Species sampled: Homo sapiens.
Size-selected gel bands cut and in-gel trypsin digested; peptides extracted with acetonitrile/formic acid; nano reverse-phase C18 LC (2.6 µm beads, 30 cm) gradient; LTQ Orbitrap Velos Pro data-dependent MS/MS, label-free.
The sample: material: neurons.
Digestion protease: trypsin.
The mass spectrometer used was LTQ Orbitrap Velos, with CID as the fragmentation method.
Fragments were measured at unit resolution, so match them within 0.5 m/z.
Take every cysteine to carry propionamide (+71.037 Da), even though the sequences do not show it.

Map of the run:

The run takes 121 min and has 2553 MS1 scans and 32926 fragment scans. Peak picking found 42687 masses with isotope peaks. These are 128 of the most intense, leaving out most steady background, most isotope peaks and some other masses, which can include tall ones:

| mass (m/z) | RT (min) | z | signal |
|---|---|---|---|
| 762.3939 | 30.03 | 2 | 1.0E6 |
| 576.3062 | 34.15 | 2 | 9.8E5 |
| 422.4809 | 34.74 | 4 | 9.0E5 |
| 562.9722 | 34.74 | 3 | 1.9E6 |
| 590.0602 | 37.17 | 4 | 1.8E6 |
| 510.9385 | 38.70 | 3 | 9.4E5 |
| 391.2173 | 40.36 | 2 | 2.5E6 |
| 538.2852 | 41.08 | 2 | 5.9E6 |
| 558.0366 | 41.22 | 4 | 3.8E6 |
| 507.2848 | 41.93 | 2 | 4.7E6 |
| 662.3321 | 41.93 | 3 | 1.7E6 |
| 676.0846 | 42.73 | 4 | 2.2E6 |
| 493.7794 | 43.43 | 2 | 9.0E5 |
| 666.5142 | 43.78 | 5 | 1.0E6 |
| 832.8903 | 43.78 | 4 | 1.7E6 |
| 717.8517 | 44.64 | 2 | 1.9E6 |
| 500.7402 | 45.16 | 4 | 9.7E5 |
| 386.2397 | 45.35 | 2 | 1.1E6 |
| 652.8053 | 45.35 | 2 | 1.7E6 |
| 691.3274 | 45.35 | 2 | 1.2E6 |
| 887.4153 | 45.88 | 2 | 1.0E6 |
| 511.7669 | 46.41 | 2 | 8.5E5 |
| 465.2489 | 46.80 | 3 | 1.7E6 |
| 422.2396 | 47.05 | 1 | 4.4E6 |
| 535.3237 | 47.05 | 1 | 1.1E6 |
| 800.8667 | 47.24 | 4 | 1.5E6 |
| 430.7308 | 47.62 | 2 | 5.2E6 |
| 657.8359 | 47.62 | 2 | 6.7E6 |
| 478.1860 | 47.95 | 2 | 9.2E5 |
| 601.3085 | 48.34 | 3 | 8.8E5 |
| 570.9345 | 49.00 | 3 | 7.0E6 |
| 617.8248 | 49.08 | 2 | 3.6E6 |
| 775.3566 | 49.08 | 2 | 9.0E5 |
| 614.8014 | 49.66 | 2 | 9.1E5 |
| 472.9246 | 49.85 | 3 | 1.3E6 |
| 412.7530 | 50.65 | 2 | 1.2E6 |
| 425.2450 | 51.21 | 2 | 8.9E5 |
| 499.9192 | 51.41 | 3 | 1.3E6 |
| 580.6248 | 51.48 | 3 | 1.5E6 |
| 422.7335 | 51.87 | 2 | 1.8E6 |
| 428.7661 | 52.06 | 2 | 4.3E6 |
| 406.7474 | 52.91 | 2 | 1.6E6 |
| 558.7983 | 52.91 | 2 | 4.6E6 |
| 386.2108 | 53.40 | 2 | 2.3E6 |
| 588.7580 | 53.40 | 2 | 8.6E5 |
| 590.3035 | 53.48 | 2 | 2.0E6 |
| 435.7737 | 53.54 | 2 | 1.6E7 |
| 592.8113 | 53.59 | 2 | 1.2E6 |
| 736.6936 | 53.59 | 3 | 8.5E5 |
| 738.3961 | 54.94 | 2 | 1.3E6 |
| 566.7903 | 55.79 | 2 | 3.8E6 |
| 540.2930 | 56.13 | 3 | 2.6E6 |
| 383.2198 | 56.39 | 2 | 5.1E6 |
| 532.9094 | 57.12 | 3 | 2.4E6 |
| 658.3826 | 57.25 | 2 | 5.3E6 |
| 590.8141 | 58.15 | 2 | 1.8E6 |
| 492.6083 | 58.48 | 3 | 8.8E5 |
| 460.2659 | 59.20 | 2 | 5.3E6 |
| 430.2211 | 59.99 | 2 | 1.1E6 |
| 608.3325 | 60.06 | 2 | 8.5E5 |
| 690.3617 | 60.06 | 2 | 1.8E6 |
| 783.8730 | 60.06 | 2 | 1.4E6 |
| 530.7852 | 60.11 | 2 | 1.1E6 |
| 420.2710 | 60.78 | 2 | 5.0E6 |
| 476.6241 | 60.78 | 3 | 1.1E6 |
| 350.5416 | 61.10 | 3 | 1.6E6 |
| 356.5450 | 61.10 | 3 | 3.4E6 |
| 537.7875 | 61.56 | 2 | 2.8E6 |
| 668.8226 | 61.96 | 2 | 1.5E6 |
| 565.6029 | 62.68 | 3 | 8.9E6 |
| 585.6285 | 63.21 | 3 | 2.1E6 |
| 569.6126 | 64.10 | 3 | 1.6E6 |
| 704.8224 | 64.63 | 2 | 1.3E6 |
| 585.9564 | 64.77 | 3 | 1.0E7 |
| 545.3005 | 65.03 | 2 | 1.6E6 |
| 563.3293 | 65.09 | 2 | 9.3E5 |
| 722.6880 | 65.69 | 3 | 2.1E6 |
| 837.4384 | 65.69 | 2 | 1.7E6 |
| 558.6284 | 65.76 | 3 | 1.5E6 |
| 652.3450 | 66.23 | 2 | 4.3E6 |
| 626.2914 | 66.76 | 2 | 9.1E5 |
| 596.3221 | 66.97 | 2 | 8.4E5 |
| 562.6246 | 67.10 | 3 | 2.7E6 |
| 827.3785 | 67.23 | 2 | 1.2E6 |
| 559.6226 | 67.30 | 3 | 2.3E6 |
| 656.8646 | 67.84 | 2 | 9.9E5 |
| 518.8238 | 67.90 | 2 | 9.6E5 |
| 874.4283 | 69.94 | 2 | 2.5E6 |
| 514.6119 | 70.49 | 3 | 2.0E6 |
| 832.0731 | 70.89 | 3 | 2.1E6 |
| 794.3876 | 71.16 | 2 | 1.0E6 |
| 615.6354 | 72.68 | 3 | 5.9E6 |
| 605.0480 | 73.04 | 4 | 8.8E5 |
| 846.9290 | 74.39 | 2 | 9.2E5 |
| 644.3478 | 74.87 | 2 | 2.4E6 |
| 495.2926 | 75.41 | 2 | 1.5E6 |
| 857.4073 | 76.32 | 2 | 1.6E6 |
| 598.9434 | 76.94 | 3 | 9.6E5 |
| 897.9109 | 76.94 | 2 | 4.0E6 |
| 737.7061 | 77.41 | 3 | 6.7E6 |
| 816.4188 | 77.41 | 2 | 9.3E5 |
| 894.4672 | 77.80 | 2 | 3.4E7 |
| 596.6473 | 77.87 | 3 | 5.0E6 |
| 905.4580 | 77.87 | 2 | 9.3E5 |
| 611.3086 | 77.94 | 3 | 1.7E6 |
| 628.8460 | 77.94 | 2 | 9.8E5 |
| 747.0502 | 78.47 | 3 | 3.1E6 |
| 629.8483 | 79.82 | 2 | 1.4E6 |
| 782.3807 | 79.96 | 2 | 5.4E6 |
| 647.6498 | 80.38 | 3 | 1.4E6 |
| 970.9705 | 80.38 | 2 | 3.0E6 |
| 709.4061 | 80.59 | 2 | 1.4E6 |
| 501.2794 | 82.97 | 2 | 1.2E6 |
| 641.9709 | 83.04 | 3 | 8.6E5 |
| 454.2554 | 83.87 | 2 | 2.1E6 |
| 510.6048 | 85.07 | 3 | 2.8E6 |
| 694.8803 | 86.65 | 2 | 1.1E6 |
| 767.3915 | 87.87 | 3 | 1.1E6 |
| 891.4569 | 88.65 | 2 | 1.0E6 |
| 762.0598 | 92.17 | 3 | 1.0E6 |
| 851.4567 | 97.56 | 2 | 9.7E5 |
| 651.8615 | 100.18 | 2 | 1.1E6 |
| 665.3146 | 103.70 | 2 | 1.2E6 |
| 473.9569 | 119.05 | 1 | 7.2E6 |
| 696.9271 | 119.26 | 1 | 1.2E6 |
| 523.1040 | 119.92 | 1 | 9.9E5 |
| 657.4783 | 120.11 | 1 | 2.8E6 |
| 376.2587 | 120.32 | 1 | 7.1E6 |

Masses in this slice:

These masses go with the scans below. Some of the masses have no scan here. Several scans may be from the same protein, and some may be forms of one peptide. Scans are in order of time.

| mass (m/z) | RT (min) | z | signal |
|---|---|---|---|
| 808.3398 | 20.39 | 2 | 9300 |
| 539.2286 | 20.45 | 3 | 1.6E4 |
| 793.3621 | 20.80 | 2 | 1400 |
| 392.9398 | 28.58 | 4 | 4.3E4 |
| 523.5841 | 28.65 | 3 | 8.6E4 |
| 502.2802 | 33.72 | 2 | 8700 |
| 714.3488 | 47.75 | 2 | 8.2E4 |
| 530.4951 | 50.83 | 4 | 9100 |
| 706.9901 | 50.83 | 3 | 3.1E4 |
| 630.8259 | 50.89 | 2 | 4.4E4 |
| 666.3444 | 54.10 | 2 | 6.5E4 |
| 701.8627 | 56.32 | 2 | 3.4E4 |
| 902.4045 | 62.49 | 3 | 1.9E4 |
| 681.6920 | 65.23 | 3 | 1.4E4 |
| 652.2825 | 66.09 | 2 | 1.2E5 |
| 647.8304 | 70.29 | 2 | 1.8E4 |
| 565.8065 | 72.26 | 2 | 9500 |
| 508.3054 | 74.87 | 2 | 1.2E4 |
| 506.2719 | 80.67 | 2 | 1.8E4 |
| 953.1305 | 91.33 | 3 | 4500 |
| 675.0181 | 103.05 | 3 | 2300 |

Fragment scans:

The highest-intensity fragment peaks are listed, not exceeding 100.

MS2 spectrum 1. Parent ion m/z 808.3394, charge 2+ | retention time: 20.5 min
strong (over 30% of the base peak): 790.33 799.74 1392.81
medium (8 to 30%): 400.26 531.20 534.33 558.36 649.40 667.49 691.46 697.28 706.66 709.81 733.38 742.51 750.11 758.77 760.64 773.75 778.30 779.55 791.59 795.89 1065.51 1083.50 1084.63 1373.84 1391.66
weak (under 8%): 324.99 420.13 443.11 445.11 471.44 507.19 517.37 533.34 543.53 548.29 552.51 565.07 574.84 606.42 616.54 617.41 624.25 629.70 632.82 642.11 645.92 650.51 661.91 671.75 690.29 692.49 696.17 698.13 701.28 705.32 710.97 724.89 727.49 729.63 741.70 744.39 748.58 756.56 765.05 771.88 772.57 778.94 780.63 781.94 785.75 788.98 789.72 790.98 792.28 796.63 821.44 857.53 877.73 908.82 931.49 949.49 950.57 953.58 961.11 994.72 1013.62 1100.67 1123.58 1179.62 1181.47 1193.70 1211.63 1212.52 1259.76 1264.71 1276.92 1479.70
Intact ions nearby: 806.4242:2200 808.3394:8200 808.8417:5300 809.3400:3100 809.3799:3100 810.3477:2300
What it could be: {"HSPTEDEESAKAEAD": 0.99}
Protein: Microtubule-associated protein 1B (MAP1B, P46821)
Annotation: 533.34 [y5]; 534.33 [b5-H2O]; 649.40 [b6-H2O]; 650.51 [b6-H2O 13C]; 667.49 [b6]; 691.46 [y7]; 706.66 [b13++]; 778.30 [b7-H2O]; 799.74 [parent-H2O++]; 931.49 [y9-H2O]; 949.49 [y9]; 950.57 [y9 13C]; 1065.51 [b10-H2O]; 1083.50 [b10]; 1084.63 [b10 13C]; 1211.63 [b11]; 1264.71 [b12-H2O]; 1391.66 [y13]; 1392.81 [y13 13C]

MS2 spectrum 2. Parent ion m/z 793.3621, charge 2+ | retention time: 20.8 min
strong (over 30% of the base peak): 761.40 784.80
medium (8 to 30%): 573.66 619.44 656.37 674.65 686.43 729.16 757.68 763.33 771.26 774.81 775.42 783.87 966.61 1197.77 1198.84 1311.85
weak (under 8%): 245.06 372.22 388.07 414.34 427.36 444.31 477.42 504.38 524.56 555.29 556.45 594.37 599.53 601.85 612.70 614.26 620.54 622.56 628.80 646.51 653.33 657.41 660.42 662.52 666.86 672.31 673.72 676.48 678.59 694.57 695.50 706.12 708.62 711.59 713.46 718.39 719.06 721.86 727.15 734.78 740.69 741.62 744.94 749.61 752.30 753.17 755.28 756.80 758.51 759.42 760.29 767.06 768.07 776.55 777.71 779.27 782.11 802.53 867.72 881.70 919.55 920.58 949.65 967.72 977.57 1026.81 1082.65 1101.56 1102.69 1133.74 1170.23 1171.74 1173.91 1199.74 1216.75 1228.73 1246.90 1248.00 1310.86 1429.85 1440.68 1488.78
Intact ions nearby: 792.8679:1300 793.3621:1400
What it could be: no confident match

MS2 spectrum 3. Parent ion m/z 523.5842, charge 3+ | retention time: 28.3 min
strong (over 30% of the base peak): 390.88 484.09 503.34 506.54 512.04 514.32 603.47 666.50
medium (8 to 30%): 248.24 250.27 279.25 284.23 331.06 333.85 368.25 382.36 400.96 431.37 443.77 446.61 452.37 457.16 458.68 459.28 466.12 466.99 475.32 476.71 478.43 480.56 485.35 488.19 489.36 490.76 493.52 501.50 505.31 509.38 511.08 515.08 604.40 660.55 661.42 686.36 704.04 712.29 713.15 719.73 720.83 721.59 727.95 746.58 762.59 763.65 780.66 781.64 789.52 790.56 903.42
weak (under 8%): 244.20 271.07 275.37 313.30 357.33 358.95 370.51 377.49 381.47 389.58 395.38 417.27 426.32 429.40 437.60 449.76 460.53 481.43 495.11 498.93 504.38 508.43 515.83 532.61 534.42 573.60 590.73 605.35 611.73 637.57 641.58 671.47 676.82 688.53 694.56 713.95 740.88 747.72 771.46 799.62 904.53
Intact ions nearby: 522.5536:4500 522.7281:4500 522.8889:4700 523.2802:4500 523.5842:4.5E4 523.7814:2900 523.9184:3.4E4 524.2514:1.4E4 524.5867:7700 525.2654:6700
What it could be: {"MRAEDGENYDIKK": 0.99}
Protein: Tubulin-specific chaperone A (TBCA, O75347)
Annotation: 275.37 [y2]; 331.06 [b6++]; 390.88 [y6++]; 395.38 [b7++]; 452.37 [b8++]; 484.09 [y8++]; 503.34 [y4]; 504.38 [y4 13C]; 603.47 [b5]; 604.40 [b5 13C]; 641.58 [y11++]; 660.55 [b6]; 666.50 [y5]; 712.29 [b12++]; 719.73 [y12++]; 780.66 [y6]; 789.52 [b7]; 790.56 [b7 13C]; 903.42 [b8]; 904.53 [b8 13C]

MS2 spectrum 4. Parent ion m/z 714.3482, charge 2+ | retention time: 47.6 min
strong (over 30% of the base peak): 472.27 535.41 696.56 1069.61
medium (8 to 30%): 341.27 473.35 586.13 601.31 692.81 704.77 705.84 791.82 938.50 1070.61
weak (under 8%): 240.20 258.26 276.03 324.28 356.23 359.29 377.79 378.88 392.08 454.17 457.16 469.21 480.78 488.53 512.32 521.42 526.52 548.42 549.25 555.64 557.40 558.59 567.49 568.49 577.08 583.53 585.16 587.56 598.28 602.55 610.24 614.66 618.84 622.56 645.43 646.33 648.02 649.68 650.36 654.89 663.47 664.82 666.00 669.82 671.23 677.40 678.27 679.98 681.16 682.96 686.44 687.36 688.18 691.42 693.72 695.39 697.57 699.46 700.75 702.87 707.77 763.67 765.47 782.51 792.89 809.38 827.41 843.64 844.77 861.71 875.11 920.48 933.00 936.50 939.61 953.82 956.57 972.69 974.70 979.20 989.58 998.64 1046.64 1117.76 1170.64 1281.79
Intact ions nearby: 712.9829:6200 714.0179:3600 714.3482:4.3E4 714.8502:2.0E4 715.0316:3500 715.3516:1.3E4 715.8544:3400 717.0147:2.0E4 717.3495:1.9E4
What it could be: {"EQTPEELEPVEK": 0.99}
Protein: Microtubule-associated protein 1B (MAP1B, P46821)
Annotation: 240.20 [b2-H2O]; 276.03 [y2]; 341.27 [b3-H2O]; 359.29 [b3]; 472.27 [y4]; 473.35 [y4 13C]; 535.41 [y9++]; 585.16 [b5]; 586.13 [y10++]; 601.31 [y5]; 809.38 [b7-H2O]; 827.41 [b7]; 938.50 [b8-H2O]; 939.61 [b8-H2O 13C]; 956.57 [b8]; 1069.61 [y9]; 1070.61 [y9 13C]; 1170.64 [y10]

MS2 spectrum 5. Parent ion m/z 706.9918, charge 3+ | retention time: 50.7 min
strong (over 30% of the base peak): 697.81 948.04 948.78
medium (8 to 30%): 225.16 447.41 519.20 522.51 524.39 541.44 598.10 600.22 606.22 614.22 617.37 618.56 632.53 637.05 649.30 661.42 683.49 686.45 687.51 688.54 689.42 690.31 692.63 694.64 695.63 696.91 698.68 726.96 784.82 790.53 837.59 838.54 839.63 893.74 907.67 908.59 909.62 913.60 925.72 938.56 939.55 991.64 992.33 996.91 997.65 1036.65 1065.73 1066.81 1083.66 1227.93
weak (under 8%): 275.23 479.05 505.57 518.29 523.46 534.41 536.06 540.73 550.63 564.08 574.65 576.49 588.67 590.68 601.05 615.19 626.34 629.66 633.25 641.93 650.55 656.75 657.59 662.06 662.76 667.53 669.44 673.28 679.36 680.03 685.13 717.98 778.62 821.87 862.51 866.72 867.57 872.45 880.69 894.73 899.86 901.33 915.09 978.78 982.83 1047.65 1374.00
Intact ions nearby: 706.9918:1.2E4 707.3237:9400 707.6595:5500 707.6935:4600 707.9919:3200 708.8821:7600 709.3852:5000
Relative to scan 1, the neutral mass is about 503.29 Da heavier. Recurring here: that scan's b6 and b10. Moved by the same mass: scan 1's y5 to 1036.65 (y9 here).
What it could be: {"HSPTEDEESAKAEADAYIR": 0.99}
Protein: Microtubule-associated protein 1B (MAP1B, P46821)
Annotation: 225.16 [b2]; 519.20 [y9++]; 522.51 [y4]; 523.46 [y4 13C]; 524.39 [a5]; 534.41 [b5-H2O]; 598.10 [y11++]; 600.22 [y16+++]; 641.93 [b12++]; 649.30 [b6-H2O or b18+++]; 667.53 [b6]; 726.96 [y13++]; 784.82 [y14++]; 790.53 [b15-H2O++]; 837.59 [y7]; 838.54 [y7 13C]; 908.59 [y8]; 909.62 [y8 13C]; 948.04 [y17++]; 991.64 [y18++]; 1036.65 [y9]; 1083.66 [b10]

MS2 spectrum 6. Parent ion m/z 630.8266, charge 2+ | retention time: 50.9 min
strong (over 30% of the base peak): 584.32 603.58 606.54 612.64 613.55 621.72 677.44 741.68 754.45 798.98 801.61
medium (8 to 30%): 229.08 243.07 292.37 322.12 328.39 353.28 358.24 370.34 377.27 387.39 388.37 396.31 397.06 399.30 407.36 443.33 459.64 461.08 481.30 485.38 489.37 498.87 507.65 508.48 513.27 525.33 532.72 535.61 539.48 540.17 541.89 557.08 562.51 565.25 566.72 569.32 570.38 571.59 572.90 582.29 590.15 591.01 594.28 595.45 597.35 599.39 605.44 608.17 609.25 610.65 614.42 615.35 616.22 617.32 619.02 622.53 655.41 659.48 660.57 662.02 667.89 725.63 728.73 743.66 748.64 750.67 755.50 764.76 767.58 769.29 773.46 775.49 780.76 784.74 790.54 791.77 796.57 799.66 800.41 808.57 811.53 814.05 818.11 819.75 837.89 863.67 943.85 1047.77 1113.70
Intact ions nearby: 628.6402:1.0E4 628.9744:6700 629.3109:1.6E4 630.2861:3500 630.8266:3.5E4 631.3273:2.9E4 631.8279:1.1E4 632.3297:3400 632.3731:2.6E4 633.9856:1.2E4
What it could be: {"AAEAVAAAVGTGATT": 0.99}
Protein: Microtubule-associated protein 1B (MAP1B, P46821)
Annotation: 485.38 [a6]; 513.27 [b6]; 584.32 [b7]; 606.54 [y7]; 621.72 [parent-H2O++]; 655.41 [b8]; 677.44 [y8]; 754.45 [b9]; 755.50 [b9 13C]; 811.53 [b10]

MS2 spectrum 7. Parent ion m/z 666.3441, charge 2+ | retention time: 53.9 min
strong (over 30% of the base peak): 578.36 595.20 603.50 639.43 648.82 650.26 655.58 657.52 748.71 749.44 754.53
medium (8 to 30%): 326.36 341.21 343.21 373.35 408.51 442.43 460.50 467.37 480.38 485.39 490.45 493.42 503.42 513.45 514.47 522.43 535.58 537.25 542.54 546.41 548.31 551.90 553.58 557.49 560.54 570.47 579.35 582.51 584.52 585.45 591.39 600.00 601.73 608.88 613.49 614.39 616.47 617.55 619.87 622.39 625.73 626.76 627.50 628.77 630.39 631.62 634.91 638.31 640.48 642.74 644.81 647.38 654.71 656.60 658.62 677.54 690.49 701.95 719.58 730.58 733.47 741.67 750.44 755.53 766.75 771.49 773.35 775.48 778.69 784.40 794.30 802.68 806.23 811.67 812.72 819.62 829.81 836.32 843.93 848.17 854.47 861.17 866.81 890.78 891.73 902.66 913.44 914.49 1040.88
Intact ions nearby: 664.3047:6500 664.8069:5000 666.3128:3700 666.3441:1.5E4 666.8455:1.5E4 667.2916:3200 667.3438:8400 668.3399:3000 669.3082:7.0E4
Relative to scan 6, the neutral mass is about 71.04 Da heavier. Recurring here: that scan's b6, b7, b8, b9 and b10. Moved by the same mass: that scan's y7 to 677.54 (y8 here), y8 to 748.71 (y9 here).
What it could be: {"AAEAVAAAVGTGATTA": 0.98}
Protein: Microtubule-associated protein 1B (MAP1B, P46821)
Annotation: 343.21 [b4]; 442.43 [b5]; 513.45 [b6]; 578.36 [y7]; 584.52 [b7]; 585.45 [b7 13C]; 655.58 [b8]; 656.60 [b8 13C]; 657.52 [parent-H2O++]; 677.54 [y8]; 748.71 [y9]; 754.53 [b9]; 755.53 [b9 13C]; 811.67 [b10]; 819.62 [y10]; 890.78 [y11]; 891.73 [y11 13C]

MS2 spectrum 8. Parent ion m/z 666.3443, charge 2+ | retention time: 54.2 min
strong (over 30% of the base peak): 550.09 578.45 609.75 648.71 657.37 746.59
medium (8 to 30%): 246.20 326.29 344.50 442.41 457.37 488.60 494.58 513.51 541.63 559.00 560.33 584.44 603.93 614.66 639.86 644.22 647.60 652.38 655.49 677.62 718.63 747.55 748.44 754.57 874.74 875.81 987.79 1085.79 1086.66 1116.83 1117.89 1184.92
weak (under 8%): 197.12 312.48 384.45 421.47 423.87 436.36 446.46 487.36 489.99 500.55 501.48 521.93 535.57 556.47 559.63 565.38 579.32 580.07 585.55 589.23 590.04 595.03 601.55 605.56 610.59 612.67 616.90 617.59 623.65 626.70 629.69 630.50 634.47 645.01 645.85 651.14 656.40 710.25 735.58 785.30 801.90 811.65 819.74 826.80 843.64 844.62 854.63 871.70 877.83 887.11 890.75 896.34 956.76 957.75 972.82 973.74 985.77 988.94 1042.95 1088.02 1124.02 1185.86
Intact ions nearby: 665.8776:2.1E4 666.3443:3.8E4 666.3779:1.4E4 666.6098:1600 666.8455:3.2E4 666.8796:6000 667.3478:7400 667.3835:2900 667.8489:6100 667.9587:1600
What it could be: {"AAEAVAAAVGTGATTA": 0.25, "something unlisted": 0.75}
Protein: Microtubule-associated protein 1B (MAP1B, P46821), if the peptide is right
Annotation: 326.29 [b4-NH3]; 442.41 [b5]; 513.51 [b6]; 556.47 [a7]; 560.33 [y7-H2O]; 578.45 [y7]; 579.32 [y7 13C]; 584.44 [b7]; 585.55 [b7 13C]; 655.49 [b8]; 656.40 [b8 13C]; 657.37 [parent-H2O++]; 677.62 [y8]; 748.44 [y9]; 754.57 [b9]; 811.65 [b10]

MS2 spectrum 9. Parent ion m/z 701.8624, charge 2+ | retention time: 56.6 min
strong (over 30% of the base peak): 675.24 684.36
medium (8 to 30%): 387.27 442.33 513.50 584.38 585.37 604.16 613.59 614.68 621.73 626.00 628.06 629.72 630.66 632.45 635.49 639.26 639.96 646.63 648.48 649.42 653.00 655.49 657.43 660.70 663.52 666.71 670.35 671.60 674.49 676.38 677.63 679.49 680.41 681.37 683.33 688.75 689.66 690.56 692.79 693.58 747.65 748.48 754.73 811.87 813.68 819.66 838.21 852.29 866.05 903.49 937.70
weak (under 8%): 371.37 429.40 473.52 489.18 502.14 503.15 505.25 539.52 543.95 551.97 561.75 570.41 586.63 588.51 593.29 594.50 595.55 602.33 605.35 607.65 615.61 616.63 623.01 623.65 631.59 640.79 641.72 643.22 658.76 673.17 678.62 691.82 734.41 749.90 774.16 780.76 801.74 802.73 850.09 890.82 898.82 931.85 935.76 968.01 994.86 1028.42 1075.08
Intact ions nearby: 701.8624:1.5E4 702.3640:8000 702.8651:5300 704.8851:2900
Against scan 7, this peptide measures about 71.04 Da heavier. The peaks in common include that scan's b5, b6, b7 and b8. Shifted by that mass: that scan's y7 to 649.42 (y8 here), y8 to 748.48 (y9 here), y9 to 819.66 (y10 here).
What it could be: {"AAEAVAAAVGTGATTAA": 0.55, "something unlisted": 0.45}
Protein: Microtubule-associated protein 1B (MAP1B, P46821), if the peptide is right
Annotation: 442.33 [b5]; 513.50 [b6]; 584.38 [b7]; 585.37 [b7 13C]; 649.42 [y8]; 655.49 [b8]; 748.48 [y9]; 819.66 [y10]

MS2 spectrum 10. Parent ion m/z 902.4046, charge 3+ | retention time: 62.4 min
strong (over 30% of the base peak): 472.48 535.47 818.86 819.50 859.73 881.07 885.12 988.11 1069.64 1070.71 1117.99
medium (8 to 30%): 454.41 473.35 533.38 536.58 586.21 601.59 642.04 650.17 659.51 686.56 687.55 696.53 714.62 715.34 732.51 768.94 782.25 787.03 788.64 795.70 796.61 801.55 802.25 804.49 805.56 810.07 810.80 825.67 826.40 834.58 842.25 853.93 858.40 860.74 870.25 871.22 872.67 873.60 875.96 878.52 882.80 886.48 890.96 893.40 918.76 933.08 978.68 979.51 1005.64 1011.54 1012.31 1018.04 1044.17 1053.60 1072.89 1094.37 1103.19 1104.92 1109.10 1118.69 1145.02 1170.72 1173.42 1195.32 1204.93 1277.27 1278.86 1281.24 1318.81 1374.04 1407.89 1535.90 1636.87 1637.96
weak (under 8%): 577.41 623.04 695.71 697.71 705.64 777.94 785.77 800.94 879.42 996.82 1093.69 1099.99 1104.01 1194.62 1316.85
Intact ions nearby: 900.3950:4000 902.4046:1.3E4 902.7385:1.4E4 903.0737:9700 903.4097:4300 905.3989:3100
Relative to scan 4, this peptide measures about 1277.51 Da heavier. Recurring here: that scan's y4, y5, y9, y9++ and y10. Moved by the same mass: that scan's b3 to 1636.87 (b15 here).
What it could be: {"EGITTTEGEGECEQTPEELEPVEK": 0.90}
Protein: Microtubule-associated protein 1B (MAP1B, P46821)
Annotation: 454.41 [y4-H2O]; 472.48 [y4]; 473.35 [y4 13C]; 535.47 [y9++]; 601.59 [y5]; 650.17 [y11++]; 695.71 [b13-H2O++]; 696.53 [y6-H2O]; 697.71 [y6-H2O 13C]; 705.64 [y12-H2O++]; 714.62 [y6 or y12++]; 732.51 [b7]; 801.55 [y13++]; 818.86 [b15++]; 996.82 [b18++]; 1069.64 [y9]; 1070.71 [y9 13C]; 1093.69 [y19-H2O++]; 1170.72 [y10]; 1194.62 [y21-H2O++]; 1636.87 [b15]; 1637.96 [b15 13C]

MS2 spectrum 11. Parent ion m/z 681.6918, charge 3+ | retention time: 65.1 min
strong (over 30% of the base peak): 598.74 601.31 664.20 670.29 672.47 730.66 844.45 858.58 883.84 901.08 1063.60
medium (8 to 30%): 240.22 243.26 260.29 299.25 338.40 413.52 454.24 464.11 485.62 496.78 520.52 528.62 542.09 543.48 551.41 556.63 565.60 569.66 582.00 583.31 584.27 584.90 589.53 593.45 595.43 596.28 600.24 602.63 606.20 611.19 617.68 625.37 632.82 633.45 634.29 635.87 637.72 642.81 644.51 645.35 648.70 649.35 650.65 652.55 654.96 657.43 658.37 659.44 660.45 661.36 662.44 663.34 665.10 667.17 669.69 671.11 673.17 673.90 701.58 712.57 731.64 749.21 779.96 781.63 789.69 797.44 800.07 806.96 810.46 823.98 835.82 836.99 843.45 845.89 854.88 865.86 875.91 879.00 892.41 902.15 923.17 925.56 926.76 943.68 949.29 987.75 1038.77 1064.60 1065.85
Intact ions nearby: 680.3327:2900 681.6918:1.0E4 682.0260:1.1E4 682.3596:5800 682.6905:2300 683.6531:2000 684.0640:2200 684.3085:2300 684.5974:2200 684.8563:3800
What it could be: {"ELIEKN(+0.98)SQLEQENNLLK": 0.85, "ELIEKNSQ(+0.98)LEQENNLLK": 0.15}
Protein: Isoform 2 of TSC22 domain family protein 1 (TSC22D1, Q15714-2) (or a close relative)
Annotation (best match): 260.29 [y2]; 593.45 [b10++]; 601.31 [y5]; 657.43 [b11++]; 730.66 [y6]; 731.64 [y6 13C]; 779.96 [y13++]; 844.45 [y14++]; 858.58 [y7]; 901.08 [y15++]; 943.68 [b8]

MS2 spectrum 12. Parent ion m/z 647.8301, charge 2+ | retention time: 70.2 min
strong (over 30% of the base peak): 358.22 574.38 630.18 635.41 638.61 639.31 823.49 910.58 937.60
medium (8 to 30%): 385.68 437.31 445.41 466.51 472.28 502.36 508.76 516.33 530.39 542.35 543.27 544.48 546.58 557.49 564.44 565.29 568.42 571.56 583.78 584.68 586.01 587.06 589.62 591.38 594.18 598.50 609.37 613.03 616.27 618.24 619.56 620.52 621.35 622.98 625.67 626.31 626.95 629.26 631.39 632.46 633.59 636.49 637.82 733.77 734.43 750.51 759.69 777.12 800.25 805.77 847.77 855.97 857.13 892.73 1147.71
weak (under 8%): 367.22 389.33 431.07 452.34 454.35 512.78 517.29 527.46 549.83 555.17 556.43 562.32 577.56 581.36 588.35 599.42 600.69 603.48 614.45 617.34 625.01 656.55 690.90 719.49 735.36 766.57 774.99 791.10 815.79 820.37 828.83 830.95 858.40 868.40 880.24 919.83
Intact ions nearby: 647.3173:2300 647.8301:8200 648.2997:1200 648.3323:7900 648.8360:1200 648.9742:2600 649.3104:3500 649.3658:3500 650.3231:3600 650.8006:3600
What it could be: {"SPSLSPSPPSPLE": 0.99}
Protein: Microtubule-associated protein 1B (MAP1B, P46821)
Annotation: 358.22 [y3]; 367.22 [b4-H2O]; 445.41 [y4]; 454.35 [b5-H2O]; 472.28 [b5]; 542.35 [y5]; 638.61 [parent-H2O++]; 656.55 [b7]; 823.49 [y8]; 910.58 [y9]; 937.60 [b10]; 1147.71 [b12]

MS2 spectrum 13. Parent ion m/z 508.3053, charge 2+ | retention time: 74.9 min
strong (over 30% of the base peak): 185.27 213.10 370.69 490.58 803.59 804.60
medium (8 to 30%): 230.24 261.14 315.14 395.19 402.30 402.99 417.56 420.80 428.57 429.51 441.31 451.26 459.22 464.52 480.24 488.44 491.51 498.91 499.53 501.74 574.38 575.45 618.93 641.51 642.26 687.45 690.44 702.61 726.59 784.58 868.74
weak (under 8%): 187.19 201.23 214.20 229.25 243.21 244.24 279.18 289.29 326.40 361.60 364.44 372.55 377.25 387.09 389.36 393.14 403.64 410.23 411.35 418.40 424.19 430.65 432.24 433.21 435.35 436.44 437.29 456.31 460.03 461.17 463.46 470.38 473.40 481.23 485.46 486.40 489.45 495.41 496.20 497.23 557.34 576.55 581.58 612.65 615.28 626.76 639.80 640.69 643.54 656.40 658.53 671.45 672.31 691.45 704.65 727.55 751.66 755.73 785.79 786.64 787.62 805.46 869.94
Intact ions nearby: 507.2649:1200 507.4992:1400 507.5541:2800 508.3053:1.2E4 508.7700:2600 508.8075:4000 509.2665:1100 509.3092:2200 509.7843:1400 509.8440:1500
What it could be: {"LVLDSVKLE": 0.99}
Protein: Tubulin-specific chaperone A (TBCA, O75347)
Annotation: 185.27 [a2]; 213.10 [b2]; 243.21 [y2-H2O]; 261.14 [y2]; 326.40 [b3]; 389.36 [y3]; 402.30 [y7++]; 441.31 [b4]; 470.38 [y4-H2O]; 488.44 [y4]; 499.53 [parent-H2O++]; 557.34 [y5-H2O]; 575.45 [y5]; 576.55 [y5 13C]; 690.44 [y6]; 691.45 [y6 13C]; 803.59 [y7]; 804.60 [y7 13C]; 868.74 [b8]

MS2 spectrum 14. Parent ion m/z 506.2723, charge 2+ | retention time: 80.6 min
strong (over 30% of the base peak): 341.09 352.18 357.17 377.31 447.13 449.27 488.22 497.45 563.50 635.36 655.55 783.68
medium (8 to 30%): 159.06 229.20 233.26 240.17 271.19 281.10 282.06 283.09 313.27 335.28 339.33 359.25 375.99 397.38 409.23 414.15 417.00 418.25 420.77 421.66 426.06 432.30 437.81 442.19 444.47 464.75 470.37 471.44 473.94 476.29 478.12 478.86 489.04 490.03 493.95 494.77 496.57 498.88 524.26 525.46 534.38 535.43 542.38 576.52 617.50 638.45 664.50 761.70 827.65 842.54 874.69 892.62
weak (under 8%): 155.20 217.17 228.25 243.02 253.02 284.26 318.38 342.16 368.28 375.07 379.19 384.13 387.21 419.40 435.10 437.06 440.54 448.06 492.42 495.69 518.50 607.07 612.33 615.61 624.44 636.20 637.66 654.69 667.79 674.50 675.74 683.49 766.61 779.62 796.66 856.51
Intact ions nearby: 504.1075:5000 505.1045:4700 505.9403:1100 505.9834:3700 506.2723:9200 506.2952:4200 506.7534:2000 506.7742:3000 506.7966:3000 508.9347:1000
What it could be: {"LSFTSVGSIT": 0.99}
Protein: Neurofilament light polypeptide (NEFL, P07196)
Annotation: 233.26 [y2]; 359.25 [y4-H2O]; 377.31 [y4]; 449.27 [b4]; 476.29 [y5]; 497.45 [parent-H2O++]; 563.50 [y6]; 635.36 [b6]; 636.20 [b6 13C]; 664.50 [y7]; 674.50 [b7-H2O]; 892.62 [b9]

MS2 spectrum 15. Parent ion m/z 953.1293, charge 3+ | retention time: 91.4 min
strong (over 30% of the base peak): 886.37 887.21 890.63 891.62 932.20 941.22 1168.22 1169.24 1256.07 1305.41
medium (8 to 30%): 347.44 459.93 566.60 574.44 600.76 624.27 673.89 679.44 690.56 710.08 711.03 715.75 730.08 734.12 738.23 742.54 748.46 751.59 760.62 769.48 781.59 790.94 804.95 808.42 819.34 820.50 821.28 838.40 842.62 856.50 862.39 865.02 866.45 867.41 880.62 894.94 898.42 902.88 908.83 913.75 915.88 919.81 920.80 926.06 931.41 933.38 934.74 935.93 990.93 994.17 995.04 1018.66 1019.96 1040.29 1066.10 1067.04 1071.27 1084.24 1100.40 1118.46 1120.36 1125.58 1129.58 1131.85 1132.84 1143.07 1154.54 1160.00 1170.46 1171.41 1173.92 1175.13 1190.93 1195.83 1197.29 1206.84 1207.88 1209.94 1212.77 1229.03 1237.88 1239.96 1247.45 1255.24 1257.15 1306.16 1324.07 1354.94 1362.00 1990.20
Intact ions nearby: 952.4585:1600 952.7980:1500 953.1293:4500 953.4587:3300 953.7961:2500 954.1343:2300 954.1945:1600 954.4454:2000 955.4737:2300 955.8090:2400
What it could be: {"SLM(+15.99)SSPEDLTKDFEELKAEEVDVTK isolated at M+1": 0.90}
Protein: Microtubule-associated protein 1B (MAP1B, P46821)
Annotation: 566.60 [y10++]; 690.56 [y6]; 748.46 [b7]; 808.42 [y21+++]; 819.34 [y7]; 886.37 [y23+++]; 890.63 [y15++ or y8]; 919.81 [b16++]; 932.20 [y16-H2O++]; 941.22 [y16++]; 1018.66 [y9]; 1019.96 [b18++]; 1084.24 [b19++]; 1168.22 [y20++]; 1255.24 [y22++]; 1256.07 [b22++]; 1305.41 [b23++]

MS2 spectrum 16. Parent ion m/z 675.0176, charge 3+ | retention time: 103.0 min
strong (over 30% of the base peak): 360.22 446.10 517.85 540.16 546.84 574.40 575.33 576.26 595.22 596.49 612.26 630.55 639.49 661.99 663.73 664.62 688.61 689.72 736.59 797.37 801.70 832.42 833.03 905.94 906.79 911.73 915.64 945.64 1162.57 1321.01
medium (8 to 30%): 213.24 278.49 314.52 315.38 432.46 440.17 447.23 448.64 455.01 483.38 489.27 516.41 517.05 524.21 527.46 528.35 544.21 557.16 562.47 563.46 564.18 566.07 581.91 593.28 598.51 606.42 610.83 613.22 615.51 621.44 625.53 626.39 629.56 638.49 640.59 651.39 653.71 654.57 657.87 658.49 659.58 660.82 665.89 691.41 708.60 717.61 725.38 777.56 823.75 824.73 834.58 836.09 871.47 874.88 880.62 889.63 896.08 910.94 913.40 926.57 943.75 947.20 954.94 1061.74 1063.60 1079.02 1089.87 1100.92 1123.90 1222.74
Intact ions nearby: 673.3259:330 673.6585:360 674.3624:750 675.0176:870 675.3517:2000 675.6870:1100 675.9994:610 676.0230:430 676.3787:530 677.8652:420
What it could be: {"VLFPGN(+0.98)STQYNILEGLEK": 0.70, "VLFPGNSTQ(+0.98)YNILEGLEK": 0.20}
Protein: Microtubule-associated protein 1B (MAP1B, P46821)
Annotation (best match): 213.24 [b2]; 360.22 [b3]; 540.16 [y9++]; 575.33 [y5]; 612.26 [b11++]; 629.56 [b6]; 654.57 [y11++]; 688.61 [y6]; 801.70 [y7]; 832.42 [y15++]; 874.88 [b16++]; 905.94 [y16++]; 915.64 [y8]; 945.64 [b9]; 1222.74 [b11]

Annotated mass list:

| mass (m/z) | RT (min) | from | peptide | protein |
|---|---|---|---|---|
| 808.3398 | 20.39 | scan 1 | HSPTEDEESAKAEAD | MAP1B |
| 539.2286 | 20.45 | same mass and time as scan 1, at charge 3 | HSPTEDEESAKAEAD | MAP1B |
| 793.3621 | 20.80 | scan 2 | not assigned | - |
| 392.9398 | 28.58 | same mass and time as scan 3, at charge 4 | MRAEDGENYDIKK | TBCA |
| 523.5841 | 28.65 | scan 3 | MRAEDGENYDIKK | TBCA |
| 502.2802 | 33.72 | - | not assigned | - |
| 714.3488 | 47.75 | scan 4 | EQTPEELEPVEK | MAP1B |
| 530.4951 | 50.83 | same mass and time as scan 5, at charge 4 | HSPTEDEESAKAEADAYIR | MAP1B |
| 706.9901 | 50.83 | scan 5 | HSPTEDEESAKAEADAYIR | MAP1B |
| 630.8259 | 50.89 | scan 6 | AAEAVAAAVGTGATT | MAP1B |
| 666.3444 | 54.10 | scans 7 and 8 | AAEAVAAAVGTGATTA | MAP1B |
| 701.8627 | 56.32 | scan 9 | AAEAVAAAVGTGATTAA (uncertain) | MAP1B, if the peptide is right |
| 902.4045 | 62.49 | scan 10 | EGITTTEGEGECEQTPEELEPVEK | MAP1B |
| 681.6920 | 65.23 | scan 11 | ELIEKN(+0.98)SQLEQENNLLK (site uncertain) | TSC22D1 (or a close relative) |
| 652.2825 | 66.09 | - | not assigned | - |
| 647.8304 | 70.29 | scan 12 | SPSLSPSPPSPLE | MAP1B |
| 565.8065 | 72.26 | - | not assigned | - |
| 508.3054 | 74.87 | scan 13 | LVLDSVKLE | TBCA |
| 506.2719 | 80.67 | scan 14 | LSFTSVGSIT | NEFL |
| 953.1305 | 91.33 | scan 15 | SLM(+15.99)SSPEDLTKDFEELKAEEVDVTK isolated at M+1 | MAP1B |
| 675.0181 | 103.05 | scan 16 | VLFPGN(+0.98)STQYNILEGLEK (site uncertain) | MAP1B |

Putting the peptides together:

- Scans 1, 4, 5, 6, 7, 10, 12, 15 and 16: 9 peptides of Microtubule-associated protein 1B (MAP1B, P46821). These scans cover residues 487-504, 791-806, 828-852, 894-917, 969-987 and 1256-1268 of its 2468 residues. Scans 8 and 9 may belong here too.
- Scans 3 and 13: 2 peptides of Tubulin-specific chaperone A (TBCA, O75347). These scans cover residues 40-52 and 99-107 of its 108 residues.